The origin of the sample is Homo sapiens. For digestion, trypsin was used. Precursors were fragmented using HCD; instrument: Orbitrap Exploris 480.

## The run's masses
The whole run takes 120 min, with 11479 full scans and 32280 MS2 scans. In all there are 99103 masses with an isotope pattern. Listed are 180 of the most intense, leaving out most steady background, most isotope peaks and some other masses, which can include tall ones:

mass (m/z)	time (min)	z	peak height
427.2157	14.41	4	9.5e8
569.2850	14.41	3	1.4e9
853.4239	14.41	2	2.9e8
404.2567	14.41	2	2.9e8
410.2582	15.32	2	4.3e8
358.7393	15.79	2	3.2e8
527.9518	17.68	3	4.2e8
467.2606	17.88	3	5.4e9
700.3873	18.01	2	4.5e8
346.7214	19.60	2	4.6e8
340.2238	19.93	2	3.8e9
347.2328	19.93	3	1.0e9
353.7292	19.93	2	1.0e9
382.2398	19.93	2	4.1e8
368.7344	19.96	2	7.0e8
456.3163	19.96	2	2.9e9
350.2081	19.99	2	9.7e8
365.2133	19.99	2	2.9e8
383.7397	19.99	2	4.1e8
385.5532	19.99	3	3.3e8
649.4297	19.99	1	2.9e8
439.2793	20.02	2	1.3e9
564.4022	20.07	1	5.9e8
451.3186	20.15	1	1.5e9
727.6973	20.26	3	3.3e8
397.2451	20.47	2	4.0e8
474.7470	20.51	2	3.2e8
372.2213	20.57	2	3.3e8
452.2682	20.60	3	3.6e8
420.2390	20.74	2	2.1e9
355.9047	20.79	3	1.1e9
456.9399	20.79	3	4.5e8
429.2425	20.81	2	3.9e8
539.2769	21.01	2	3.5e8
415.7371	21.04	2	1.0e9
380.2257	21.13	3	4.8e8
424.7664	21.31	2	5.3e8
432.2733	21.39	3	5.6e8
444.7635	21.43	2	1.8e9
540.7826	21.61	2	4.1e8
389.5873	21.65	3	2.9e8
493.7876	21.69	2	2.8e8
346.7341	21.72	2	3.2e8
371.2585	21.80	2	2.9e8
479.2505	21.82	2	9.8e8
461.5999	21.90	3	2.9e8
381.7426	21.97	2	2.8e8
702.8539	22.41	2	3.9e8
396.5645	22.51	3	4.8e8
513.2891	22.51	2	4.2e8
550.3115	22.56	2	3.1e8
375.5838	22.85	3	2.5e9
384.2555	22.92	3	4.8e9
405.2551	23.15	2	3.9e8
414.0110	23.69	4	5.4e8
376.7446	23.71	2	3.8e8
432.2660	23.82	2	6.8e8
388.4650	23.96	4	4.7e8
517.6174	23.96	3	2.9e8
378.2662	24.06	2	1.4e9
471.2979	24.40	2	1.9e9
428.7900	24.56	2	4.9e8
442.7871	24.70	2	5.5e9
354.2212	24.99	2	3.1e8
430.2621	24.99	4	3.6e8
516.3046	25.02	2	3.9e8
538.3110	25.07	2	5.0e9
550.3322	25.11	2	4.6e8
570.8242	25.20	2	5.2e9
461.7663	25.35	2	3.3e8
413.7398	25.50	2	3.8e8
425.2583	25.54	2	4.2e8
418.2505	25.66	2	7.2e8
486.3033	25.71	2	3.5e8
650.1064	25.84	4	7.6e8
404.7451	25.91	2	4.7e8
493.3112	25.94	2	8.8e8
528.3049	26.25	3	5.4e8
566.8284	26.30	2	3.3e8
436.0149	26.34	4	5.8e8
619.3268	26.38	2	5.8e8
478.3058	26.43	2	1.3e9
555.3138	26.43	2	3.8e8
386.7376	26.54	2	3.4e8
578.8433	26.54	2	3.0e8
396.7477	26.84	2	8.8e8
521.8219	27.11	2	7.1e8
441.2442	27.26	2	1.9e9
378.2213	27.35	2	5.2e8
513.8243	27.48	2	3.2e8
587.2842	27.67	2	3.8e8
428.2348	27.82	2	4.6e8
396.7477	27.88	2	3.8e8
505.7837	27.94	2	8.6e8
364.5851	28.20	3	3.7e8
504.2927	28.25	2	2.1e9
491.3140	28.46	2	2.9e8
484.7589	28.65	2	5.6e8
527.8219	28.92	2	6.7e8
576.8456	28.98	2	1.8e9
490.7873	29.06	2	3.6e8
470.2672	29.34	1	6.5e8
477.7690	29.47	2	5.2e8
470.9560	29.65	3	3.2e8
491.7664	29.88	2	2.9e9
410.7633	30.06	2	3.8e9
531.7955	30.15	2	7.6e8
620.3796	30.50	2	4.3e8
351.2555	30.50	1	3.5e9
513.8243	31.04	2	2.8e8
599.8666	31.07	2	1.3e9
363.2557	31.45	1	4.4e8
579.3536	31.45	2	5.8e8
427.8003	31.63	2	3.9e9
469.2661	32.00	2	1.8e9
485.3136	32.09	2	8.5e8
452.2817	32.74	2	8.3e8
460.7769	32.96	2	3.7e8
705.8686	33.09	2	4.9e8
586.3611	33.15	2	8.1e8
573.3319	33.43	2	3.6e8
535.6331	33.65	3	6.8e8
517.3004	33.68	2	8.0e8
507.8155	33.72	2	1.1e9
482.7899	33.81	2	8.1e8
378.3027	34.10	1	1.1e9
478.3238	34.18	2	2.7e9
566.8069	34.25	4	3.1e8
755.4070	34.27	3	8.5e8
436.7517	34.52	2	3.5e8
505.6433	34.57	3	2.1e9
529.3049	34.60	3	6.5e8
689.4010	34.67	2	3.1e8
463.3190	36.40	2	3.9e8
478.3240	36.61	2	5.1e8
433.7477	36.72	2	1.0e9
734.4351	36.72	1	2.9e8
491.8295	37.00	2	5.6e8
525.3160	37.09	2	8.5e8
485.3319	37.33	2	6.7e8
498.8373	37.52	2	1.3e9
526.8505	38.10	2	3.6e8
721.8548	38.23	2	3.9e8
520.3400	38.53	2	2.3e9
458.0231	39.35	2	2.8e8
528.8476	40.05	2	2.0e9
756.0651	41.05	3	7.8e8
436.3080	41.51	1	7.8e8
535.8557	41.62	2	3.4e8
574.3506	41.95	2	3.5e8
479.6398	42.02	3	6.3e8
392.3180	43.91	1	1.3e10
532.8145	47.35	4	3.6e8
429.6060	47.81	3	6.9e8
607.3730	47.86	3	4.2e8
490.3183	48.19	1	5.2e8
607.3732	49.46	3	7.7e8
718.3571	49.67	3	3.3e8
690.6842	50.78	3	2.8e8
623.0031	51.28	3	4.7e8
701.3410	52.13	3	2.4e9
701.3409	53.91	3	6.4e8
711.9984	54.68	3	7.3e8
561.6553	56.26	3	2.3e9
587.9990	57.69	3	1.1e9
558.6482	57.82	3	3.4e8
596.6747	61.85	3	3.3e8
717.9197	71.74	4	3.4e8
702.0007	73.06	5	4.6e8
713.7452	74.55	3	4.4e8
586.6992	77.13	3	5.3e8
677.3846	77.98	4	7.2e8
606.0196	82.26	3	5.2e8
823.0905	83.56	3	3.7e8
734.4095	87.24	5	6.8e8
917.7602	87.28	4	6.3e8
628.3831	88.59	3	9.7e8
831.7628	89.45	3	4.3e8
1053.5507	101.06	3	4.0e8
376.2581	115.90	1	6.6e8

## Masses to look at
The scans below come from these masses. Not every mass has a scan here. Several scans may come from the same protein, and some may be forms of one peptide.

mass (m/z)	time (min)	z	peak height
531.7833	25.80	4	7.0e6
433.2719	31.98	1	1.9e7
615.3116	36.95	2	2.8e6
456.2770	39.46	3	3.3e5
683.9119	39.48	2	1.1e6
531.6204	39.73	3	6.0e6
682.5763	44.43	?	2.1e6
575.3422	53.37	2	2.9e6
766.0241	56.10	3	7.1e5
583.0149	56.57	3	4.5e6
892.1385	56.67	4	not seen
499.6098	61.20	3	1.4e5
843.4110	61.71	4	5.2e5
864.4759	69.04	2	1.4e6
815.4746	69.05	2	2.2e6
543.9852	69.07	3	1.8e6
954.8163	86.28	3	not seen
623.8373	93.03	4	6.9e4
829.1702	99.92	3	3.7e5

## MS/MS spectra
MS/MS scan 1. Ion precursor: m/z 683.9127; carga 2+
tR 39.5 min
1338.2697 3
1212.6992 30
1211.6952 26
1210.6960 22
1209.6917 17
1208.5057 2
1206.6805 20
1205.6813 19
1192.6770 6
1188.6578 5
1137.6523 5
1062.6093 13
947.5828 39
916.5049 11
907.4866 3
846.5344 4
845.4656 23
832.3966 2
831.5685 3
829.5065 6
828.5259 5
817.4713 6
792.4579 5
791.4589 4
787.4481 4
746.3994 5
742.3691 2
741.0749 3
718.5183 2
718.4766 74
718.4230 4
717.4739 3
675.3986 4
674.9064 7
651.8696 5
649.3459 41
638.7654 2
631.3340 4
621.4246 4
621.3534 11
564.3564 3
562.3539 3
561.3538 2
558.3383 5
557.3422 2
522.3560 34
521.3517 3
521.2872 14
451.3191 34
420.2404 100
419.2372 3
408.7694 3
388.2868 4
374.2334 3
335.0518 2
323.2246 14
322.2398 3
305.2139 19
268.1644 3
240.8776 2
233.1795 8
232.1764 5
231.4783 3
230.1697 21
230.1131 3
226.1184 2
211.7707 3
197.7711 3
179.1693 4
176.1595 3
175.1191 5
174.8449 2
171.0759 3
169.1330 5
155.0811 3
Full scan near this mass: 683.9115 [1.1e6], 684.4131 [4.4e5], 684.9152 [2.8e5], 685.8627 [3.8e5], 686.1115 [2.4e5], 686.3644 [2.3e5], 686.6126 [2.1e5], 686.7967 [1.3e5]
Top hit: (tmtpro)-N(deam)TQPVAK(tmtpro)
Conf.: 0.99
Could also be: n/a
Peak identities:
ion	m/z
internal QP	226.1184
internal TQ	230.1131
internal PVA	268.1644
whole tag	305.2139
b1	420.2404
y1	451.3191
b2	521.2872
y2	522.3560
a3	621.3534
y3	621.4246
b3-H2O	631.3340
b3	649.3459
parent-H2O++	674.9064
parent-NH3++	675.3986
y4	718.4766
b4	746.3994
a5	817.4713
y5-NH3	829.5065
b5	845.4656
y5	846.5344
b6	916.5049
y6	947.5828

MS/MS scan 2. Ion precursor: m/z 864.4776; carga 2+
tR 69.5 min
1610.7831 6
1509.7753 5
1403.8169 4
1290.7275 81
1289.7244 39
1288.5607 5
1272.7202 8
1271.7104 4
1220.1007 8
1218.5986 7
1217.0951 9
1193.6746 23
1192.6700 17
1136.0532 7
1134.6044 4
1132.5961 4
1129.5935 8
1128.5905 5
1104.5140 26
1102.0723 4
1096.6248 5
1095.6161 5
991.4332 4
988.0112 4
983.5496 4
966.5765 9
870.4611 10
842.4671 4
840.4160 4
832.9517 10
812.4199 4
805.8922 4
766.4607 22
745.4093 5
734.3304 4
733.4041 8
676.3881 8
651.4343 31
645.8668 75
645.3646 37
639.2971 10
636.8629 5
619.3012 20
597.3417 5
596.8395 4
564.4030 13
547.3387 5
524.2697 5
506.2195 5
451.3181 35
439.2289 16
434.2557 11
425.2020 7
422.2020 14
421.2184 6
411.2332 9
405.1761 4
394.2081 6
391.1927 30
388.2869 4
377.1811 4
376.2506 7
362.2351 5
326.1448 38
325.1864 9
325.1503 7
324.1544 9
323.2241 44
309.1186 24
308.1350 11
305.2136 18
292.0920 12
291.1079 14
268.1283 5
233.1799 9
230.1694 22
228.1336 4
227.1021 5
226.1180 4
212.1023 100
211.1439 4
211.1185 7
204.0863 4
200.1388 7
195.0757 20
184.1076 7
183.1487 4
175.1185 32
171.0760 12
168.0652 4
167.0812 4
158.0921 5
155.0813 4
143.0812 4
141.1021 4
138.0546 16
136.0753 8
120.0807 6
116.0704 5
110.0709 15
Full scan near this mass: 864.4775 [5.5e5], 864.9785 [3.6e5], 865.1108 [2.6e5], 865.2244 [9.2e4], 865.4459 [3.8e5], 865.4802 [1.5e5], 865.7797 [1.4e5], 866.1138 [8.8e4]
Top hit: NPNLPPETVDSLK(tmtpro)
Conf.: 0.99
Could also be: n/a
Peak identities:
ion	m/z
a2	184.1076
b2-NH3	195.0757
b2	212.1023
whole tag	305.2136
b3-H2O	308.1350
b3-NH3	309.1186
internal PPE	324.1544
internal PNL	325.1864
b3	326.1448
a4	411.2332
b4-H2O	421.2184
b4-NH3	422.2020
internal PPET	425.2020
b4	439.2289
y1	451.3181
internal PPETV	524.2697
y2	564.4030
y8++	596.8395
y8++ 13C	597.3417
internal PPETVD	639.2971
y9++	645.3646
y3	651.4343
y4	766.4607
y6	966.5765
y7	1095.6161
y7 13C	1096.6248
y8	1192.6700
y8 13C	1193.6746
y9-H2O	1271.7104
y9	1289.7244

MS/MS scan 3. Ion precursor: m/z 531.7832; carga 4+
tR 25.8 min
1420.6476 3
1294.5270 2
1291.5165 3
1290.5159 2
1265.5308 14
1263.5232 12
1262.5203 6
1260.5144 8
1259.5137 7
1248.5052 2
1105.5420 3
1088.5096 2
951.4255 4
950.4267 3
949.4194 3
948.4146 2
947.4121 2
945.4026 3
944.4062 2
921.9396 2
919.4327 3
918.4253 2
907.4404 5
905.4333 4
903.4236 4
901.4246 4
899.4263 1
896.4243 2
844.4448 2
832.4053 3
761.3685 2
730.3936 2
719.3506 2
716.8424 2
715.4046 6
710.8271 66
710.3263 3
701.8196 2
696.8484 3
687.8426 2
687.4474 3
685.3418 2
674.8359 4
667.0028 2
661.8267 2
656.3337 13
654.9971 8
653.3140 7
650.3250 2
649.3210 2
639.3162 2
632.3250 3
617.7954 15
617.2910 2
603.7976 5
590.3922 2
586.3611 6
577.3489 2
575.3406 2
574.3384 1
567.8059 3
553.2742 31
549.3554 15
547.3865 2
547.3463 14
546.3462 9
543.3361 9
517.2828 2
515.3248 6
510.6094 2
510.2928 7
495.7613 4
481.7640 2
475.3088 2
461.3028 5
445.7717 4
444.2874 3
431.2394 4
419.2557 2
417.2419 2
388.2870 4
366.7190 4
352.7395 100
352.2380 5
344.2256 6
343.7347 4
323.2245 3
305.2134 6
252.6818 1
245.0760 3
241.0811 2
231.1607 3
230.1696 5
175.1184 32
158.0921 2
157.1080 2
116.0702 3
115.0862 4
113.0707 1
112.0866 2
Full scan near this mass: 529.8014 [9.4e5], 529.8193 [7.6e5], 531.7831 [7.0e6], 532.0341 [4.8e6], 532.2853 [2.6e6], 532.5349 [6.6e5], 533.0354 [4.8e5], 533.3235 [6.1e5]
Top hit: (tmtpro)-RAAEEEDEADPK(tmtpro)R
Conf.: 0.99
Could also be: n/a
Peak identities:
ion	m/z
imm(R-NH3)	112.0866
y1-H2O	157.1080
y1-NH3	158.0921
y1	175.1184
b1++	231.1607
internal ED	245.0760
whole tag	305.2134
y3-NH3++	344.2256
y3++	352.7395
b4++	366.7190
b5++	431.2394
y5++	445.7717
b6++	495.7613
y6++	510.2928
b2-NH3	515.3248
b7++	553.2742
y7++	567.8059
b3-NH3	586.3611
y2-NH3	590.3922
b8++	617.7954
y8++	632.3250
b9++	653.3140
y3-NH3	687.4474
y9-H2O++	687.8426
y9++	696.8484
b10-H2O++	701.8196
b10++	710.8271
b4-NH3	715.4046
y10++	761.3685
y12++	832.4053
b5-NH3	844.4448
b7-NH3	1088.5096
b7	1105.5420
b10	1420.6476

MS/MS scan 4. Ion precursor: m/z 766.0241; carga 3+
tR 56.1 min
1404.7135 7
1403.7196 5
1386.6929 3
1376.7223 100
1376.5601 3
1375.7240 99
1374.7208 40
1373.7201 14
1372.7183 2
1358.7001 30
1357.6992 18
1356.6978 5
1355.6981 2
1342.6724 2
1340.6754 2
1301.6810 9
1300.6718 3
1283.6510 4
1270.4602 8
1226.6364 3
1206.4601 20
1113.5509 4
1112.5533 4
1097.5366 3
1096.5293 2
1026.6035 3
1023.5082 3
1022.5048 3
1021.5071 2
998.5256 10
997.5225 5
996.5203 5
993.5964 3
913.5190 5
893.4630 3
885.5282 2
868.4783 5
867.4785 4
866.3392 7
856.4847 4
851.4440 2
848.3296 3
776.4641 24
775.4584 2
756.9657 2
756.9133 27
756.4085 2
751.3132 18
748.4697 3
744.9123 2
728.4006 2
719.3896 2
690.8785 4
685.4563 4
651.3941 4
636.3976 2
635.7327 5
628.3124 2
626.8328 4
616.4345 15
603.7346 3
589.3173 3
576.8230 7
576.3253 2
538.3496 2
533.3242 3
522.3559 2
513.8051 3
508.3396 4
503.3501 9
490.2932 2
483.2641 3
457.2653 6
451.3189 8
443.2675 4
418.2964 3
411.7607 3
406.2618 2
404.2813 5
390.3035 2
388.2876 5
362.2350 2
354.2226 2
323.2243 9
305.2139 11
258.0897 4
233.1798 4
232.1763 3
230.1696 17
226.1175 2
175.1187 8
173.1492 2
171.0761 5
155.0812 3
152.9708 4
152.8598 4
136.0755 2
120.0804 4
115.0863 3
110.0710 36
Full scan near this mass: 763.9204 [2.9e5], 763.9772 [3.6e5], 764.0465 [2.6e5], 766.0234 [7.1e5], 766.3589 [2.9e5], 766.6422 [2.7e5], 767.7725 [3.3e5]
Top hit: (tmtpro)-VVIC(cam)HLPC(cam)M(ox)N(deam)GGQC(cam)SSR
Conf.: 0.90
Could also be: n/a
Peak identities:
ion	m/z
imm(H)	110.0710
y1	175.1187
whole tag	305.2139
b1	404.2813
b5++	457.2653
b2	503.3501
b6++	513.8051
y11-CH4SO++	603.7346
b3	616.4345
y11++	635.7327
a4	748.4697
y7	751.3132
b4	776.4641
y8-H2O	848.3296
y8	866.3392
a5	885.5282
b5	913.5190
b6	1026.6035
y11-CH4SO	1206.4601
y11	1270.4602

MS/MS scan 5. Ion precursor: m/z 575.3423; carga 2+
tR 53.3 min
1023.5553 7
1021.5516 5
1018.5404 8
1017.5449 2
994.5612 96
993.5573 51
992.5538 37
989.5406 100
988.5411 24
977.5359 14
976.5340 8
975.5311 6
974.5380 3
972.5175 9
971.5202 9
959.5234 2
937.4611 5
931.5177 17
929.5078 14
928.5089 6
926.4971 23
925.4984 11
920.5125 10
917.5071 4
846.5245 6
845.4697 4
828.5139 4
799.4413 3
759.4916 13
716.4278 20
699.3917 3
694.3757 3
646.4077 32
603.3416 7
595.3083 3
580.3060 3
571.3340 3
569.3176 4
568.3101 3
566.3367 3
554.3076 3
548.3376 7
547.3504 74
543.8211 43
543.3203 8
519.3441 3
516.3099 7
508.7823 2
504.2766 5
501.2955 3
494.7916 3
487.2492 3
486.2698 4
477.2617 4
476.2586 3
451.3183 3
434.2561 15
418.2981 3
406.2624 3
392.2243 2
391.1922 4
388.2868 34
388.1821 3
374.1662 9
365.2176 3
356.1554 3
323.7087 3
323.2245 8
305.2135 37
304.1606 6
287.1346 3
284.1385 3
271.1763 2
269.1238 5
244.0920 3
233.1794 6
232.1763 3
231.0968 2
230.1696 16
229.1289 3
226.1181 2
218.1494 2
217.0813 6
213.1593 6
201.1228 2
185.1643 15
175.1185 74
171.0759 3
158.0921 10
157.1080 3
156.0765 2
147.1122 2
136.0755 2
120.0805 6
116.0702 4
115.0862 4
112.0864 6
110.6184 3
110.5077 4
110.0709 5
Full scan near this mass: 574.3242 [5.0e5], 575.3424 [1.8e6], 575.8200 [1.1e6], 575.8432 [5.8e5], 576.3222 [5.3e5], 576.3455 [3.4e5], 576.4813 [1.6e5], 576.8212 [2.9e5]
Top hit: (tmtpro)-EIVISER
Conf.: 0.99
Could also be: n/a
Peak identities:
ion	m/z
imm(R-NH3)	112.0864
y1-H2O	157.1080
y1-NH3	158.0921
y1	175.1185
y2-NH3	287.1346
y2	304.1606
whole tag	305.2135
y3-NH3	374.1662
y3	391.1922
a1	406.2624
b1	434.2561
y4-H2O	486.2698
y4-NH3	487.2492
y4	504.2766
a2	519.3441
parent-H2O++	566.3367
y5	603.3416
b3	646.4077
y6	716.4278
b4	759.4916
b5-H2O	828.5139
b5	846.5245

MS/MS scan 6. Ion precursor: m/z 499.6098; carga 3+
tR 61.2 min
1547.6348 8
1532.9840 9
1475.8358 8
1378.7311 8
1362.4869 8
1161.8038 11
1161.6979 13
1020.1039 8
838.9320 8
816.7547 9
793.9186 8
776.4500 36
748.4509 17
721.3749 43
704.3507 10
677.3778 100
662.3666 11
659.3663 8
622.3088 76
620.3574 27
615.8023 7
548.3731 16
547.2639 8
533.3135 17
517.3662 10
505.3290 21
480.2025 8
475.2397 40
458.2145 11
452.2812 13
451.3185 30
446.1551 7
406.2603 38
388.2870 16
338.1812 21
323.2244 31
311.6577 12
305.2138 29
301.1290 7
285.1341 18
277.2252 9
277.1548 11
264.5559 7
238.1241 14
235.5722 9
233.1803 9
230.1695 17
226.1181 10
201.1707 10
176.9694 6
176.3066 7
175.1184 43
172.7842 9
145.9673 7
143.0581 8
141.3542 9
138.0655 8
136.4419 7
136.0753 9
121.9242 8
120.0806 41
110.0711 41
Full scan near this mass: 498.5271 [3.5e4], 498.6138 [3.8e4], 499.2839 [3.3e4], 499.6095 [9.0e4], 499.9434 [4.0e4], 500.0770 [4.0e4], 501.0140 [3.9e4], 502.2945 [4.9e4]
Top hit: (tmtpro)-TVDGVVFHYR
Conf.: 0.99
Could also be: n/a
Peak identities:
ion	m/z
imm(H)	110.0711
imm(F)	120.0806
imm(Y)	136.0753
y1	175.1184
y3++	238.1241
internal FH	285.1341
internal HY	301.1290
whole tag	305.2138
y4++	311.6577
y2	338.1812
b1	406.2603
y3-NH3	458.2145
y3	475.2397
b2	505.3290
internal VFHY	547.2639
b3	620.3574
y4	622.3088
b4-H2O	659.3663
b4	677.3778
y5-NH3	704.3507
y5	721.3749
a5	748.4509
b5	776.4500

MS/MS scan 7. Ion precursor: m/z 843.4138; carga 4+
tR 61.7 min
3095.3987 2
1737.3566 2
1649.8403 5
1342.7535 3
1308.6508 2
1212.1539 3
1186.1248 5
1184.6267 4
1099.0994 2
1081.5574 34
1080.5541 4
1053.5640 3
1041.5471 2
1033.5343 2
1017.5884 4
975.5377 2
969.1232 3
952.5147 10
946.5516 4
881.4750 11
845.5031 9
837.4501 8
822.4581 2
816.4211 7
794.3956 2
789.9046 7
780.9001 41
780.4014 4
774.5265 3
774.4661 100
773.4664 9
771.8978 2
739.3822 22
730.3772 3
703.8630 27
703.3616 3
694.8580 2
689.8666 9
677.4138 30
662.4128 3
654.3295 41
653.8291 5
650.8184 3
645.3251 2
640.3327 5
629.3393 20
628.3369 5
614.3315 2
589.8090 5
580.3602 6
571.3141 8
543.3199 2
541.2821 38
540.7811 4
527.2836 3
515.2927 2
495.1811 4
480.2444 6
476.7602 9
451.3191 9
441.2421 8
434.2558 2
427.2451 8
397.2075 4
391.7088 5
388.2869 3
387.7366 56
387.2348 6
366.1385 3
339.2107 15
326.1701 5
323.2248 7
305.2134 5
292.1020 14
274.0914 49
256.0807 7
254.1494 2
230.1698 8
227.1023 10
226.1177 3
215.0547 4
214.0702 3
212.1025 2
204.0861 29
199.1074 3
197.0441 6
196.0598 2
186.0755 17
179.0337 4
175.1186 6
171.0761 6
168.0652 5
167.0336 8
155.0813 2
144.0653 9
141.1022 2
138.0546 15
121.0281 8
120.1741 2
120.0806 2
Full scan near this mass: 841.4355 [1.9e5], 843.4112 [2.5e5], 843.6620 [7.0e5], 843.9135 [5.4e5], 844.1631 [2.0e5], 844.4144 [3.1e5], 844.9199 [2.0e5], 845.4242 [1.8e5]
Top hit: (tmtpro)-EHGPGVAEPEVAT(O-HexNAc1Hex1NeuAc2)APPEK(tmtpro)
Conf.: 0.90
Could also be: n/a
Peak identities:
ion	m/z
HexNAc fragment oxonium	138.0546
HexNAc fragment oxonium	144.0653
internal GP	155.0813
HexNAc-2H2O oxonium	168.0652
HexNAc-H2O oxonium	186.0755
internal EP-CO	199.1074
HexNAc oxonium	204.0861
internal GPG	212.1025
internal EP	227.1023
internal PGV	254.1494
NeuAc-H2O oxonium	274.0914
NeuAc oxonium	292.1020
whole tag	305.2134
internal PEV	326.1701
y3++	339.2107
HexHexNAc oxonium	366.1385
y4++	387.7366
b5++	391.7088
internal VAEP	397.2075
b1	434.2558
b6++	441.2421
y1	451.3191
b7++	476.7602
b8++	541.2821
a2	543.3199
b2	571.3141
y2	580.3602
b9++	589.8090
b3	628.3369
b10-H2O++	645.3251
b10++	654.3295
y3	677.4138
b11-H2O++	694.8580
b11++	703.8630
b12-H2O++	730.3772
b12++	739.3822
y4	774.4661
b13-H2O++	780.9001
b13++	789.9046
b14-H2O++	816.4211
y5	845.5031
b6	881.4750
y6	946.5516
b7	952.5147
y7	1017.5884
a8	1053.5640
b8	1081.5574
Y0++	1212.1539
y10	1342.7535
b14	1649.8403

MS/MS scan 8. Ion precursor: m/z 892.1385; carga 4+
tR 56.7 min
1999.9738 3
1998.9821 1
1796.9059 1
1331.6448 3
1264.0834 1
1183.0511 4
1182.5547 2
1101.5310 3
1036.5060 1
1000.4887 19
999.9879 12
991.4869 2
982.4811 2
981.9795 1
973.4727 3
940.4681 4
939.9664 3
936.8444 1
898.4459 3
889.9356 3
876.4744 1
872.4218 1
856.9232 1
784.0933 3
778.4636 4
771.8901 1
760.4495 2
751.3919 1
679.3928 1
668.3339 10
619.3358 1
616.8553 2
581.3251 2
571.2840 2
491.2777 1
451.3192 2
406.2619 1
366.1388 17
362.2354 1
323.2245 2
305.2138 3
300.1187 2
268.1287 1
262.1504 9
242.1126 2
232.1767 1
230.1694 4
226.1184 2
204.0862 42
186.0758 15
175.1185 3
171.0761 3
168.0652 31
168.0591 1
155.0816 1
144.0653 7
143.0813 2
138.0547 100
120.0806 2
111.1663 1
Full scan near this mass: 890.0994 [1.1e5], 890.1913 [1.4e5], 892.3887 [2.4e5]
Top hit: (tmtpro)-FENQTGFPPPDSR with an N-glycan of about 1769 Da, composition not settled, taking the precursor as the M+1 isotope peak
Conf.: 0.90
Could also be: n/a
Peak identities:
ion	m/z
imm(F)	120.0806
HexNAc fragment oxonium	138.0547
HexNAc fragment oxonium	144.0653
HexNAc-2H2O oxonium	168.0652
y1	175.1185
HexNAc-H2O oxonium	186.0758
HexNAc oxonium	204.0862
y2	262.1504
internal PDS	300.1187
whole tag	305.2138
HexHexNAc oxonium	366.1388
y5	571.2840
b2	581.3251
y6	668.3339
y8	872.4218
Y0++	898.4459
y9	973.4727
Y1++	999.9879
Y1++ 13C	1000.4887
y10	1101.5310
Y3++	1182.5547
Y3++ 13C	1183.0511
Y1	1998.9821
Y1 13C	1999.9738

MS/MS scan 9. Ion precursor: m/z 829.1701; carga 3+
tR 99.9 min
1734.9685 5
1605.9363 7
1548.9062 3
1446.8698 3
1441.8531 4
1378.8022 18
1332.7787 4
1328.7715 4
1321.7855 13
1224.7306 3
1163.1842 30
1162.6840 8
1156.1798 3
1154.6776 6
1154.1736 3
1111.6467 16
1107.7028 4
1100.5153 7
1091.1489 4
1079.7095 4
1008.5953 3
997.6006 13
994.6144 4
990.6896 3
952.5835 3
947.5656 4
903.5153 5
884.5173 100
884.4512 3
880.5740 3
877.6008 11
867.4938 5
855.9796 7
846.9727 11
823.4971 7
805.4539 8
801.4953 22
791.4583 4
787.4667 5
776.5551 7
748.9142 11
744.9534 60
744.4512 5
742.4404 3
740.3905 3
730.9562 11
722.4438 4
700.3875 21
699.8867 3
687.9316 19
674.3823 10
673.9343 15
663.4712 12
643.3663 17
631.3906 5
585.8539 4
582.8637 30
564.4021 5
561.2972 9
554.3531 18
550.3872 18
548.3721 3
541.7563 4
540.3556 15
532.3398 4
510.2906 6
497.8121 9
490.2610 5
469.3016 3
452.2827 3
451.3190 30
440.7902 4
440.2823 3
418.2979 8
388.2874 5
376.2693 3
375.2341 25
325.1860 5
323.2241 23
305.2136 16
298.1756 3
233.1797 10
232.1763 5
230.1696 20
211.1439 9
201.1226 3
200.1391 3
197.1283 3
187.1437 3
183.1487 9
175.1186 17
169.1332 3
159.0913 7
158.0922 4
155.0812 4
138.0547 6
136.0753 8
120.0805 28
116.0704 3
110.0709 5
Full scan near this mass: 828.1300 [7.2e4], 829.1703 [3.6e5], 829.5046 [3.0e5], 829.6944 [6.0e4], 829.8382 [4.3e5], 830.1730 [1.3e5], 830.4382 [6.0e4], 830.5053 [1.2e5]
Top hit: (tmtpro)-K(tmtpro)E(me)GGLGPLNIPLLADVTR
Conf.: 0.90
Could also be: n/a
Peak identities:
ion	m/z
internal GP	155.0812
y1-NH3	158.0922
y1	175.1186
internal PL-CO	183.1487
internal VT	201.1226
internal PL	211.1439
whole tag	305.2136
internal PLN	325.1860
y3	375.2341
b2++	440.7902
b3++	469.3016
y4	490.2610
b4++	497.8121
internal PLLAD	510.2906
b5++	554.3531
y5	561.2972
b6++	582.8637
b7++	631.3906
y6	674.3823
b8++	687.9316
b9++	744.9534
y7	787.4667
b10++	801.4953
parent-NH3+++	823.4971
y8-NH3	867.4938
b2	880.5740
y8	884.5173
b4	994.6144
y9	997.6006
a5	1079.7095
b5	1107.7028
y10	1111.6467
y11	1224.7306
y12	1321.7855
y13	1378.8022
y15	1548.9062
y16	1605.9363

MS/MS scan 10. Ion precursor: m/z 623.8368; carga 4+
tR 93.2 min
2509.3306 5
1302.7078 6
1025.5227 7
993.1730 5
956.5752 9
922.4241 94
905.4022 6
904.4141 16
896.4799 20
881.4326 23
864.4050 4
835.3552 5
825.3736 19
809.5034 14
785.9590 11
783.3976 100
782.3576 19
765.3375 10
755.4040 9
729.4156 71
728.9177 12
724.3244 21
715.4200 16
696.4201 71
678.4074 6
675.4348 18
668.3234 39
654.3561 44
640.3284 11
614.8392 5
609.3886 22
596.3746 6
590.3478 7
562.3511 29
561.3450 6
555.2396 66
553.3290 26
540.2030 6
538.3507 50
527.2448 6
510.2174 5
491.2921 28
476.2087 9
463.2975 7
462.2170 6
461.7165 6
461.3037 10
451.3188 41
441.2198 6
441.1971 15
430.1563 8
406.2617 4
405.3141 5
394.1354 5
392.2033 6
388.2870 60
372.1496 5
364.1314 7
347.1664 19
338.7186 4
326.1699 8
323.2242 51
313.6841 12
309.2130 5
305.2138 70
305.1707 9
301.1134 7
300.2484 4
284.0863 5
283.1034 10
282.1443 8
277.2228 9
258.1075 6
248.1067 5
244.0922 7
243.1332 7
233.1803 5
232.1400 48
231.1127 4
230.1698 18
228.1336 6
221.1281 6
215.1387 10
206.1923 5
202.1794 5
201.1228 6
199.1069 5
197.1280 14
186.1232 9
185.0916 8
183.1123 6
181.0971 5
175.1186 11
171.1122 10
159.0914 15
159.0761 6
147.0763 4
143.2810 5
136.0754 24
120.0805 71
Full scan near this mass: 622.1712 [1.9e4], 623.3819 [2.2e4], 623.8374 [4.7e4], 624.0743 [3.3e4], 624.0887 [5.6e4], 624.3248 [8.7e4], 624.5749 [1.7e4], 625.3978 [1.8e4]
Top hit: (tmtpro)-WYEIEK(tmtpro)IPTTFEN(deam)GR
Conf.: 0.99
Could also be: n/a
Peak identities:
ion	m/z
imm(F)	120.0805
imm(Y)	136.0754
imm(W)	159.0914
y1	175.1186
y2	232.1400
whole tag	305.2138
y3	347.1664
y8++	461.7165
y8++ 13C	462.2170
a1	463.2975
y4	476.2087
b1	491.2921
b2	654.3561
internal IEK(tmtpro)	675.4348
y6	724.3244
b6++	729.4156
a3	755.4040
b3	783.3976
b7++	785.9590
y7	825.3736
b4	896.4799
y8-H2O	904.4141
y8-NH3	905.4022
y8	922.4241
b5	1025.5227

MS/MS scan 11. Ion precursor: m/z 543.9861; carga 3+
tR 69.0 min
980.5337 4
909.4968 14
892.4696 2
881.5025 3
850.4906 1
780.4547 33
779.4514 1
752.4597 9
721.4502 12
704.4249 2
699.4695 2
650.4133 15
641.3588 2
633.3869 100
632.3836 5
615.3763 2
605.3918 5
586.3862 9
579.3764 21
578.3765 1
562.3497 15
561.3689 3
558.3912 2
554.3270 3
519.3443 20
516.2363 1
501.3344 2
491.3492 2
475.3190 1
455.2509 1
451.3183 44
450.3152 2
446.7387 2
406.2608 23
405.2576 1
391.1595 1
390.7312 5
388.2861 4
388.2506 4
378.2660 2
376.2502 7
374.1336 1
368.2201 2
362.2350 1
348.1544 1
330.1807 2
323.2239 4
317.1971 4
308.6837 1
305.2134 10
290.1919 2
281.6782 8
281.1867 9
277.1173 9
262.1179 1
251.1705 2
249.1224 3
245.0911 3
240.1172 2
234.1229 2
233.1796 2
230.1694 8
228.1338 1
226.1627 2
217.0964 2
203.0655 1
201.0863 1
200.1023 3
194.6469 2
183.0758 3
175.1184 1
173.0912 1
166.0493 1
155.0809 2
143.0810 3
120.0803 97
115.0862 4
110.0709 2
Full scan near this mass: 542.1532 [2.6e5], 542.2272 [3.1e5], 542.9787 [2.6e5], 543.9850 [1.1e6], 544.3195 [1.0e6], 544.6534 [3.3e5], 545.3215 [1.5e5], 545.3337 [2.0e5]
Top hit: (tmtpro)-TLNFEAAQK(tmtpro)
Conf.: 0.99
Could also be: n/a
Peak identities:
ion	m/z
internal AA-CO	115.0862
imm(F)	120.0803
internal AA	143.0810
internal EA-CO	173.0912
internal EA-H2O	183.0758
internal AQ	200.1023
internal EA	201.0863
y1++	226.1627
internal LN	228.1338
internal NF-CO	234.1229
internal FE-CO	249.1224
internal NF	262.1179
internal FE	277.1173
y2-NH3++	281.6782
y2++	290.1919
whole tag	305.2134
y3-NH3++	317.1971
internal FEA	348.1544
a1	378.2660
internal NFE	391.1595
b1	406.2608
y1	451.3183
a2	491.3492
b2-H2O	501.3344
b2	519.3443
y2-H2O	561.3689
y2-NH3	562.3497
y2	579.3764
a3	605.3918
b3-H2O	615.3763
b3	633.3869
y3	650.4133
y4-NH3	704.4249
y4	721.4502
a4	752.4597
b4	780.4547
y5	850.4906
a5	881.5025
b5-NH3	892.4696
b5	909.4968
b6	980.5337

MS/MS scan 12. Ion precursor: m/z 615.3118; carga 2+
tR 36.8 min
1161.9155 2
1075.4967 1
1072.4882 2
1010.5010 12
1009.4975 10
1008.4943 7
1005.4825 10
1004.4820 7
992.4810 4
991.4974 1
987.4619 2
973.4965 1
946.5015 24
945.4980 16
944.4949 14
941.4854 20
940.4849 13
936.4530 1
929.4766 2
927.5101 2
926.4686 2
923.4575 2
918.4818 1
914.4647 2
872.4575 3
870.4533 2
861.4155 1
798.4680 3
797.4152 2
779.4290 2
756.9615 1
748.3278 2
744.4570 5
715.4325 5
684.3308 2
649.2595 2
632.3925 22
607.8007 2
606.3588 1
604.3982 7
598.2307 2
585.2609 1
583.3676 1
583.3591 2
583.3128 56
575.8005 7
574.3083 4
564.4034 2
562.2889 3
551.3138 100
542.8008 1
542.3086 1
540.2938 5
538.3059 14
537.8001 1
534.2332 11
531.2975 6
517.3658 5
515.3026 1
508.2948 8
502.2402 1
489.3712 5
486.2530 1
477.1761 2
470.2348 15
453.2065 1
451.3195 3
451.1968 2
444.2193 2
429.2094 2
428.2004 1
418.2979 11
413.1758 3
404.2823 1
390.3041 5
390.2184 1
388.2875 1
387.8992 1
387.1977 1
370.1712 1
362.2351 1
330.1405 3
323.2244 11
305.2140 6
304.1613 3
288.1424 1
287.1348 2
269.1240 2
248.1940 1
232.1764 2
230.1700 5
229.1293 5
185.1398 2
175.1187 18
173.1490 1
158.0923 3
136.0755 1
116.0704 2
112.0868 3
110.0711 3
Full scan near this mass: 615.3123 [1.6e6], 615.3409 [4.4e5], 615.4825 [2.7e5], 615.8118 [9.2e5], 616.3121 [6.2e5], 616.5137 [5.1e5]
Top hit: (tmtpro)-LVDM(ox)M(ox)ER
Conf.: 0.99
Could also be: n/a
Peak identities:
ion	m/z
imm(R-NH3)	112.0868
y1-NH3	158.0923
y1	175.1187
y2-NH3	287.1348
y2	304.1613
whole tag	305.2140
y3-CH4SO	387.1977
a1	390.3041
b1	418.2979
y3	451.1968
a2	489.3712
b2	517.3658
y4-CH4SO	534.2332
parent-CH4SO++	583.3128
y4	598.2307
a3	604.3982
b3	632.3925
y5-CH4SO	649.2595
b4-CH4SO	715.4325
y6-CH4SO	748.3278
b4	779.4290
b5	926.4686

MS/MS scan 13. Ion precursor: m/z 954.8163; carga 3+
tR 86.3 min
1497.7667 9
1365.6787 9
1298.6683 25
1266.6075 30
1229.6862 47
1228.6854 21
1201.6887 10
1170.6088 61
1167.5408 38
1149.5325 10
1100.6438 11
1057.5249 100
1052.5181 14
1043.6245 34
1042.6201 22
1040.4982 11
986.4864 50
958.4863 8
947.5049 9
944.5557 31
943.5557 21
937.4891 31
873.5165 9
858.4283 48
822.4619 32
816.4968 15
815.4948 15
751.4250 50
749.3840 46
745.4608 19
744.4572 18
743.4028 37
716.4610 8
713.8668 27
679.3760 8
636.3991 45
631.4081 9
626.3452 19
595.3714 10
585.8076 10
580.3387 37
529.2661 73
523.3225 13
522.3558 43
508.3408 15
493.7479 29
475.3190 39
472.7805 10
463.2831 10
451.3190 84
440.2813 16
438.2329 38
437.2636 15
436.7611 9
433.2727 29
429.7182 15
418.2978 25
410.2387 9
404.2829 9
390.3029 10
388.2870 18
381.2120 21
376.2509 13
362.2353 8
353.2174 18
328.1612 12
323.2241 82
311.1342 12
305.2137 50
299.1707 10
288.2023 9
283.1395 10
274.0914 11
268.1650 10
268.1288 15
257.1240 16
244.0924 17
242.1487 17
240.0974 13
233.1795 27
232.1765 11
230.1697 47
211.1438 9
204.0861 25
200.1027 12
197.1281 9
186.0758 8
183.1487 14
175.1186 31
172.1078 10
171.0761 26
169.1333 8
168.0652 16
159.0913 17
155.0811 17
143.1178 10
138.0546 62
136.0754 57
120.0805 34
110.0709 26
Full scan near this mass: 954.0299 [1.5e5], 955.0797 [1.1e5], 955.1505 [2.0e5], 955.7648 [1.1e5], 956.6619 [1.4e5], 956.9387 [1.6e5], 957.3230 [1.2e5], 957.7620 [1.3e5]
Top hit: (tmtpro)-QFYDQALQQAVVDDDAN(deam)NAK(tmtpro)
Conf.: 0.98
Could also be: n/a
Peak identities:
ion	m/z
imm(F)	120.0805
imm(Y)	136.0754
internal QAV	299.1707
whole tag	305.2137
internal QQA	328.1612
b1	433.2727
y1	451.3190
y2	522.3558
b2	580.3387
y3	636.3991
b3	743.4028
y4	751.4250
y5	822.4619
b4	858.4283
y6	937.4891
b5	986.4864
b6-NH3	1040.4982
y7	1052.5181
b6	1057.5249
y8-H2O	1149.5325
y8	1167.5408
b7	1170.6088
y9	1266.6075
b8	1298.6683
y10	1365.6787
b10	1497.7667

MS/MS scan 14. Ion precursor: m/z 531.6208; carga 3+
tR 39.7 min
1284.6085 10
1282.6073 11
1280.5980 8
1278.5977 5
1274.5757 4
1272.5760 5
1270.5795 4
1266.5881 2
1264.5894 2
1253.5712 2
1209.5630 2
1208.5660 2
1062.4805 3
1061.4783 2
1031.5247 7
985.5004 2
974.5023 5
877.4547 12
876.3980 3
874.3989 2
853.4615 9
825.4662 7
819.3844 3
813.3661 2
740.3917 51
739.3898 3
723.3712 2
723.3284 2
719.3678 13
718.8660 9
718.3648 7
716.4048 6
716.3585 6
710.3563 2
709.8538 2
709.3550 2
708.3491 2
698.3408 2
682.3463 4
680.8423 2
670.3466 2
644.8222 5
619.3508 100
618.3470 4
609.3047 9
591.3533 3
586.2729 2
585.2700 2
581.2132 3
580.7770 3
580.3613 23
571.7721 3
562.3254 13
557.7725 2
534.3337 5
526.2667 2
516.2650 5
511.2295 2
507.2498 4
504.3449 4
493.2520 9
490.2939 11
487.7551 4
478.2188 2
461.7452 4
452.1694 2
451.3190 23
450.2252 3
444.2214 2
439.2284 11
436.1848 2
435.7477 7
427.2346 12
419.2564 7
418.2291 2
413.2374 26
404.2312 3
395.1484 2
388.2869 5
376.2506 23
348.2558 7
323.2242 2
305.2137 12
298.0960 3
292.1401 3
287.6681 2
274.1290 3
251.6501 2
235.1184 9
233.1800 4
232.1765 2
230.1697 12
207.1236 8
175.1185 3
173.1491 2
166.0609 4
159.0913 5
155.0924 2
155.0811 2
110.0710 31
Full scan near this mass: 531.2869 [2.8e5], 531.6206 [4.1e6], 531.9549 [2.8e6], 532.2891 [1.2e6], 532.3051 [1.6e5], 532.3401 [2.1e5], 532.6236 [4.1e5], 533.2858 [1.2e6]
Top hit: (tmtpro)-AWGPHC(cam)EK(tmtpro)
Conf.: 0.99
Could also be: n/a
Peak identities:
ion	m/z
imm(H)	110.0710
internal GP	155.0811
imm(W)	159.0913
internal PH-CO	207.1236
internal PH	235.1184
internal GPH	292.1401
internal HC(cam)	298.0960
whole tag	305.2137
a1	348.2558
b1	376.2506
internal PHC(cam)	395.1484
b5-H2O++	418.2291
b5++	427.2346
y4++	439.2284
y1	451.3190
internal GPHC(cam)	452.1694
internal WGPH	478.2188
y5++	487.7551
b6++	507.2498
y6++	516.2650
a2	534.3337
b2	562.3254
b7++	571.7721
y2	580.3613
a3	591.3533
y7++	609.3047
b3	619.3508
b4	716.4048
y3-NH3	723.3712
y3	740.3917
a5	825.4662
b5	853.4615
y4	877.4547
y5	974.5023
y6	1031.5247

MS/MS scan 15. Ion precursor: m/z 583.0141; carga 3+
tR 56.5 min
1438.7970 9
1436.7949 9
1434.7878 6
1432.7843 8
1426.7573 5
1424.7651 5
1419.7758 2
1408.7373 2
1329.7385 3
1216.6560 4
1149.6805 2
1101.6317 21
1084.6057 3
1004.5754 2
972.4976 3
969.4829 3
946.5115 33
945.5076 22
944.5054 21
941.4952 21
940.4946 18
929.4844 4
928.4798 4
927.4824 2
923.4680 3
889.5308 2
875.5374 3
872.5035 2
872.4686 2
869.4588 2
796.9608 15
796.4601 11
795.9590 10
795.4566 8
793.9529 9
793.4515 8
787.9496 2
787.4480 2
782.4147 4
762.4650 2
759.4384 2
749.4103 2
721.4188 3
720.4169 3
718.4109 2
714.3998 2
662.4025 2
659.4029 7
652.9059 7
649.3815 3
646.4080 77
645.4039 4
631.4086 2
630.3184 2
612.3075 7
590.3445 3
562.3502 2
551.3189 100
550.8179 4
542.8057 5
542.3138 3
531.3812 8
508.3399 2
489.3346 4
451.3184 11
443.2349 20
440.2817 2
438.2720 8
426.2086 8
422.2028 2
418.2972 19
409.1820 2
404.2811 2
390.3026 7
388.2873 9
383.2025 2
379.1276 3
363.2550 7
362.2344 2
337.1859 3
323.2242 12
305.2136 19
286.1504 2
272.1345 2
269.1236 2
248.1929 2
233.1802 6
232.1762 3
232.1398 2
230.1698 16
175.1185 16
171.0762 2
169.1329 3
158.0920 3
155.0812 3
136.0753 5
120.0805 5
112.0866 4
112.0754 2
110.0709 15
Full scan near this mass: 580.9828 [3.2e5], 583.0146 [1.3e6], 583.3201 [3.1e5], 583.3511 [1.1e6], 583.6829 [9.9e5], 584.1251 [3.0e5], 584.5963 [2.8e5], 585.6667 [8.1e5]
Top hit: (tmtpro)-LLDPEK(tmtpro)PGNR
Conf.: 0.99
Could also be: n/a
Peak identities:
ion	m/z
imm(R-NH3)	112.0866
internal PG	155.0812
y1-NH3	158.0920
y1	175.1185
internal PGN	269.1236
y2-NH3	272.1345
whole tag	305.2136
a1	390.3026
b1	418.2972
y4-NH3	426.2086
y5++	438.2720
y4	443.2349
b2	531.3812
y7-H2O++	542.3138
y7-NH3++	542.8057
y7++	551.3189
internal EK(tmtpro)	562.3502
b3	646.4080
b6++	652.9059
internal PEK(tmtpro)	659.4029
b5	872.5035
y5	875.5374
y6	1004.5754
y7-NH3	1084.6057
y7	1101.6317
y8	1216.6560
y9	1329.7385

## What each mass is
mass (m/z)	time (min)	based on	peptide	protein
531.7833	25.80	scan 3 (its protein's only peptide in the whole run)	(tmtpro)-RAAEEEDEADPK(tmtpro)R	PTMS (rests on one peptide)
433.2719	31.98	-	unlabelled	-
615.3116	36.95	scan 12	(tmtpro)-LVDM(ox)M(ox)ER	DDX3X (or a close relative)
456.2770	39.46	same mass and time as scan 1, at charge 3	(tmtpro)-N(deam)TQPVAK(tmtpro)	LTBP1
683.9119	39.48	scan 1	(tmtpro)-N(deam)TQPVAK(tmtpro)	LTBP1
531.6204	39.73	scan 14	(tmtpro)-AWGPHC(cam)EK(tmtpro)	LTBP1
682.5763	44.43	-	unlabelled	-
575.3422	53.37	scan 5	(tmtpro)-EIVISER	VCAN
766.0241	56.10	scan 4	(tmtpro)-VVIC(cam)HLPC(cam)M(ox)N(deam)GGQC(cam)SSR	LTBP1
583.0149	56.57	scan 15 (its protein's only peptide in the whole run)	(tmtpro)-LLDPEK(tmtpro)PGNR	SULF1 (rests on one peptide)
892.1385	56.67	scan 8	(tmtpro)-FENQTGFPPPDSR with an N-glycan of about 1769 Da, composition not settled, taking the precursor as the M+1 isotope peak	VCAN
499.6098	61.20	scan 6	(tmtpro)-TVDGVVFHYR	VCAN
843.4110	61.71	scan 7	(tmtpro)-EHGPGVAEPEVAT(O-HexNAc1Hex1NeuAc2)APPEK(tmtpro)	LTBP1
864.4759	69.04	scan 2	NPNLPPETVDSLK(tmtpro)	APOD
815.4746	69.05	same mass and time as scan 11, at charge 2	(tmtpro)-TLNFEAAQK(tmtpro)	VCAN
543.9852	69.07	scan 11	(tmtpro)-TLNFEAAQK(tmtpro)	VCAN
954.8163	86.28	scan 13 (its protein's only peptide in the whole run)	(tmtpro)-QFYDQALQQAVVDDDAN(deam)NAK(tmtpro)	CD81 (rests on one peptide)
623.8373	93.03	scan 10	(tmtpro)-WYEIEK(tmtpro)IPTTFEN(deam)GR	APOD
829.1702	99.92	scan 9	(tmtpro)-K(tmtpro)E(me)GGLGPLNIPLLADVTR	PRDX2

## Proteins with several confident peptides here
- Scans 1, 4, 7 and 14: 4 peptides of Latent-transforming growth factor beta-binding protein 1 (LTBP1, Q14766). These scans cover residues 400-416, 709-716, 761-767 and 789-806 of its 1721 residues.
- Scans 2 and 10: 2 peptides of Apolipoprotein D (APOD, P05090). These scans cover residues 46-60 and 152-164 of its 189 residues.
- Scans 5, 6, 8 and 11: 4 peptides of Versican core protein (VCAN, P13611). These scans cover residues 146-155, 162-170, 328-340 and 1905-1911 of its 3396 residues.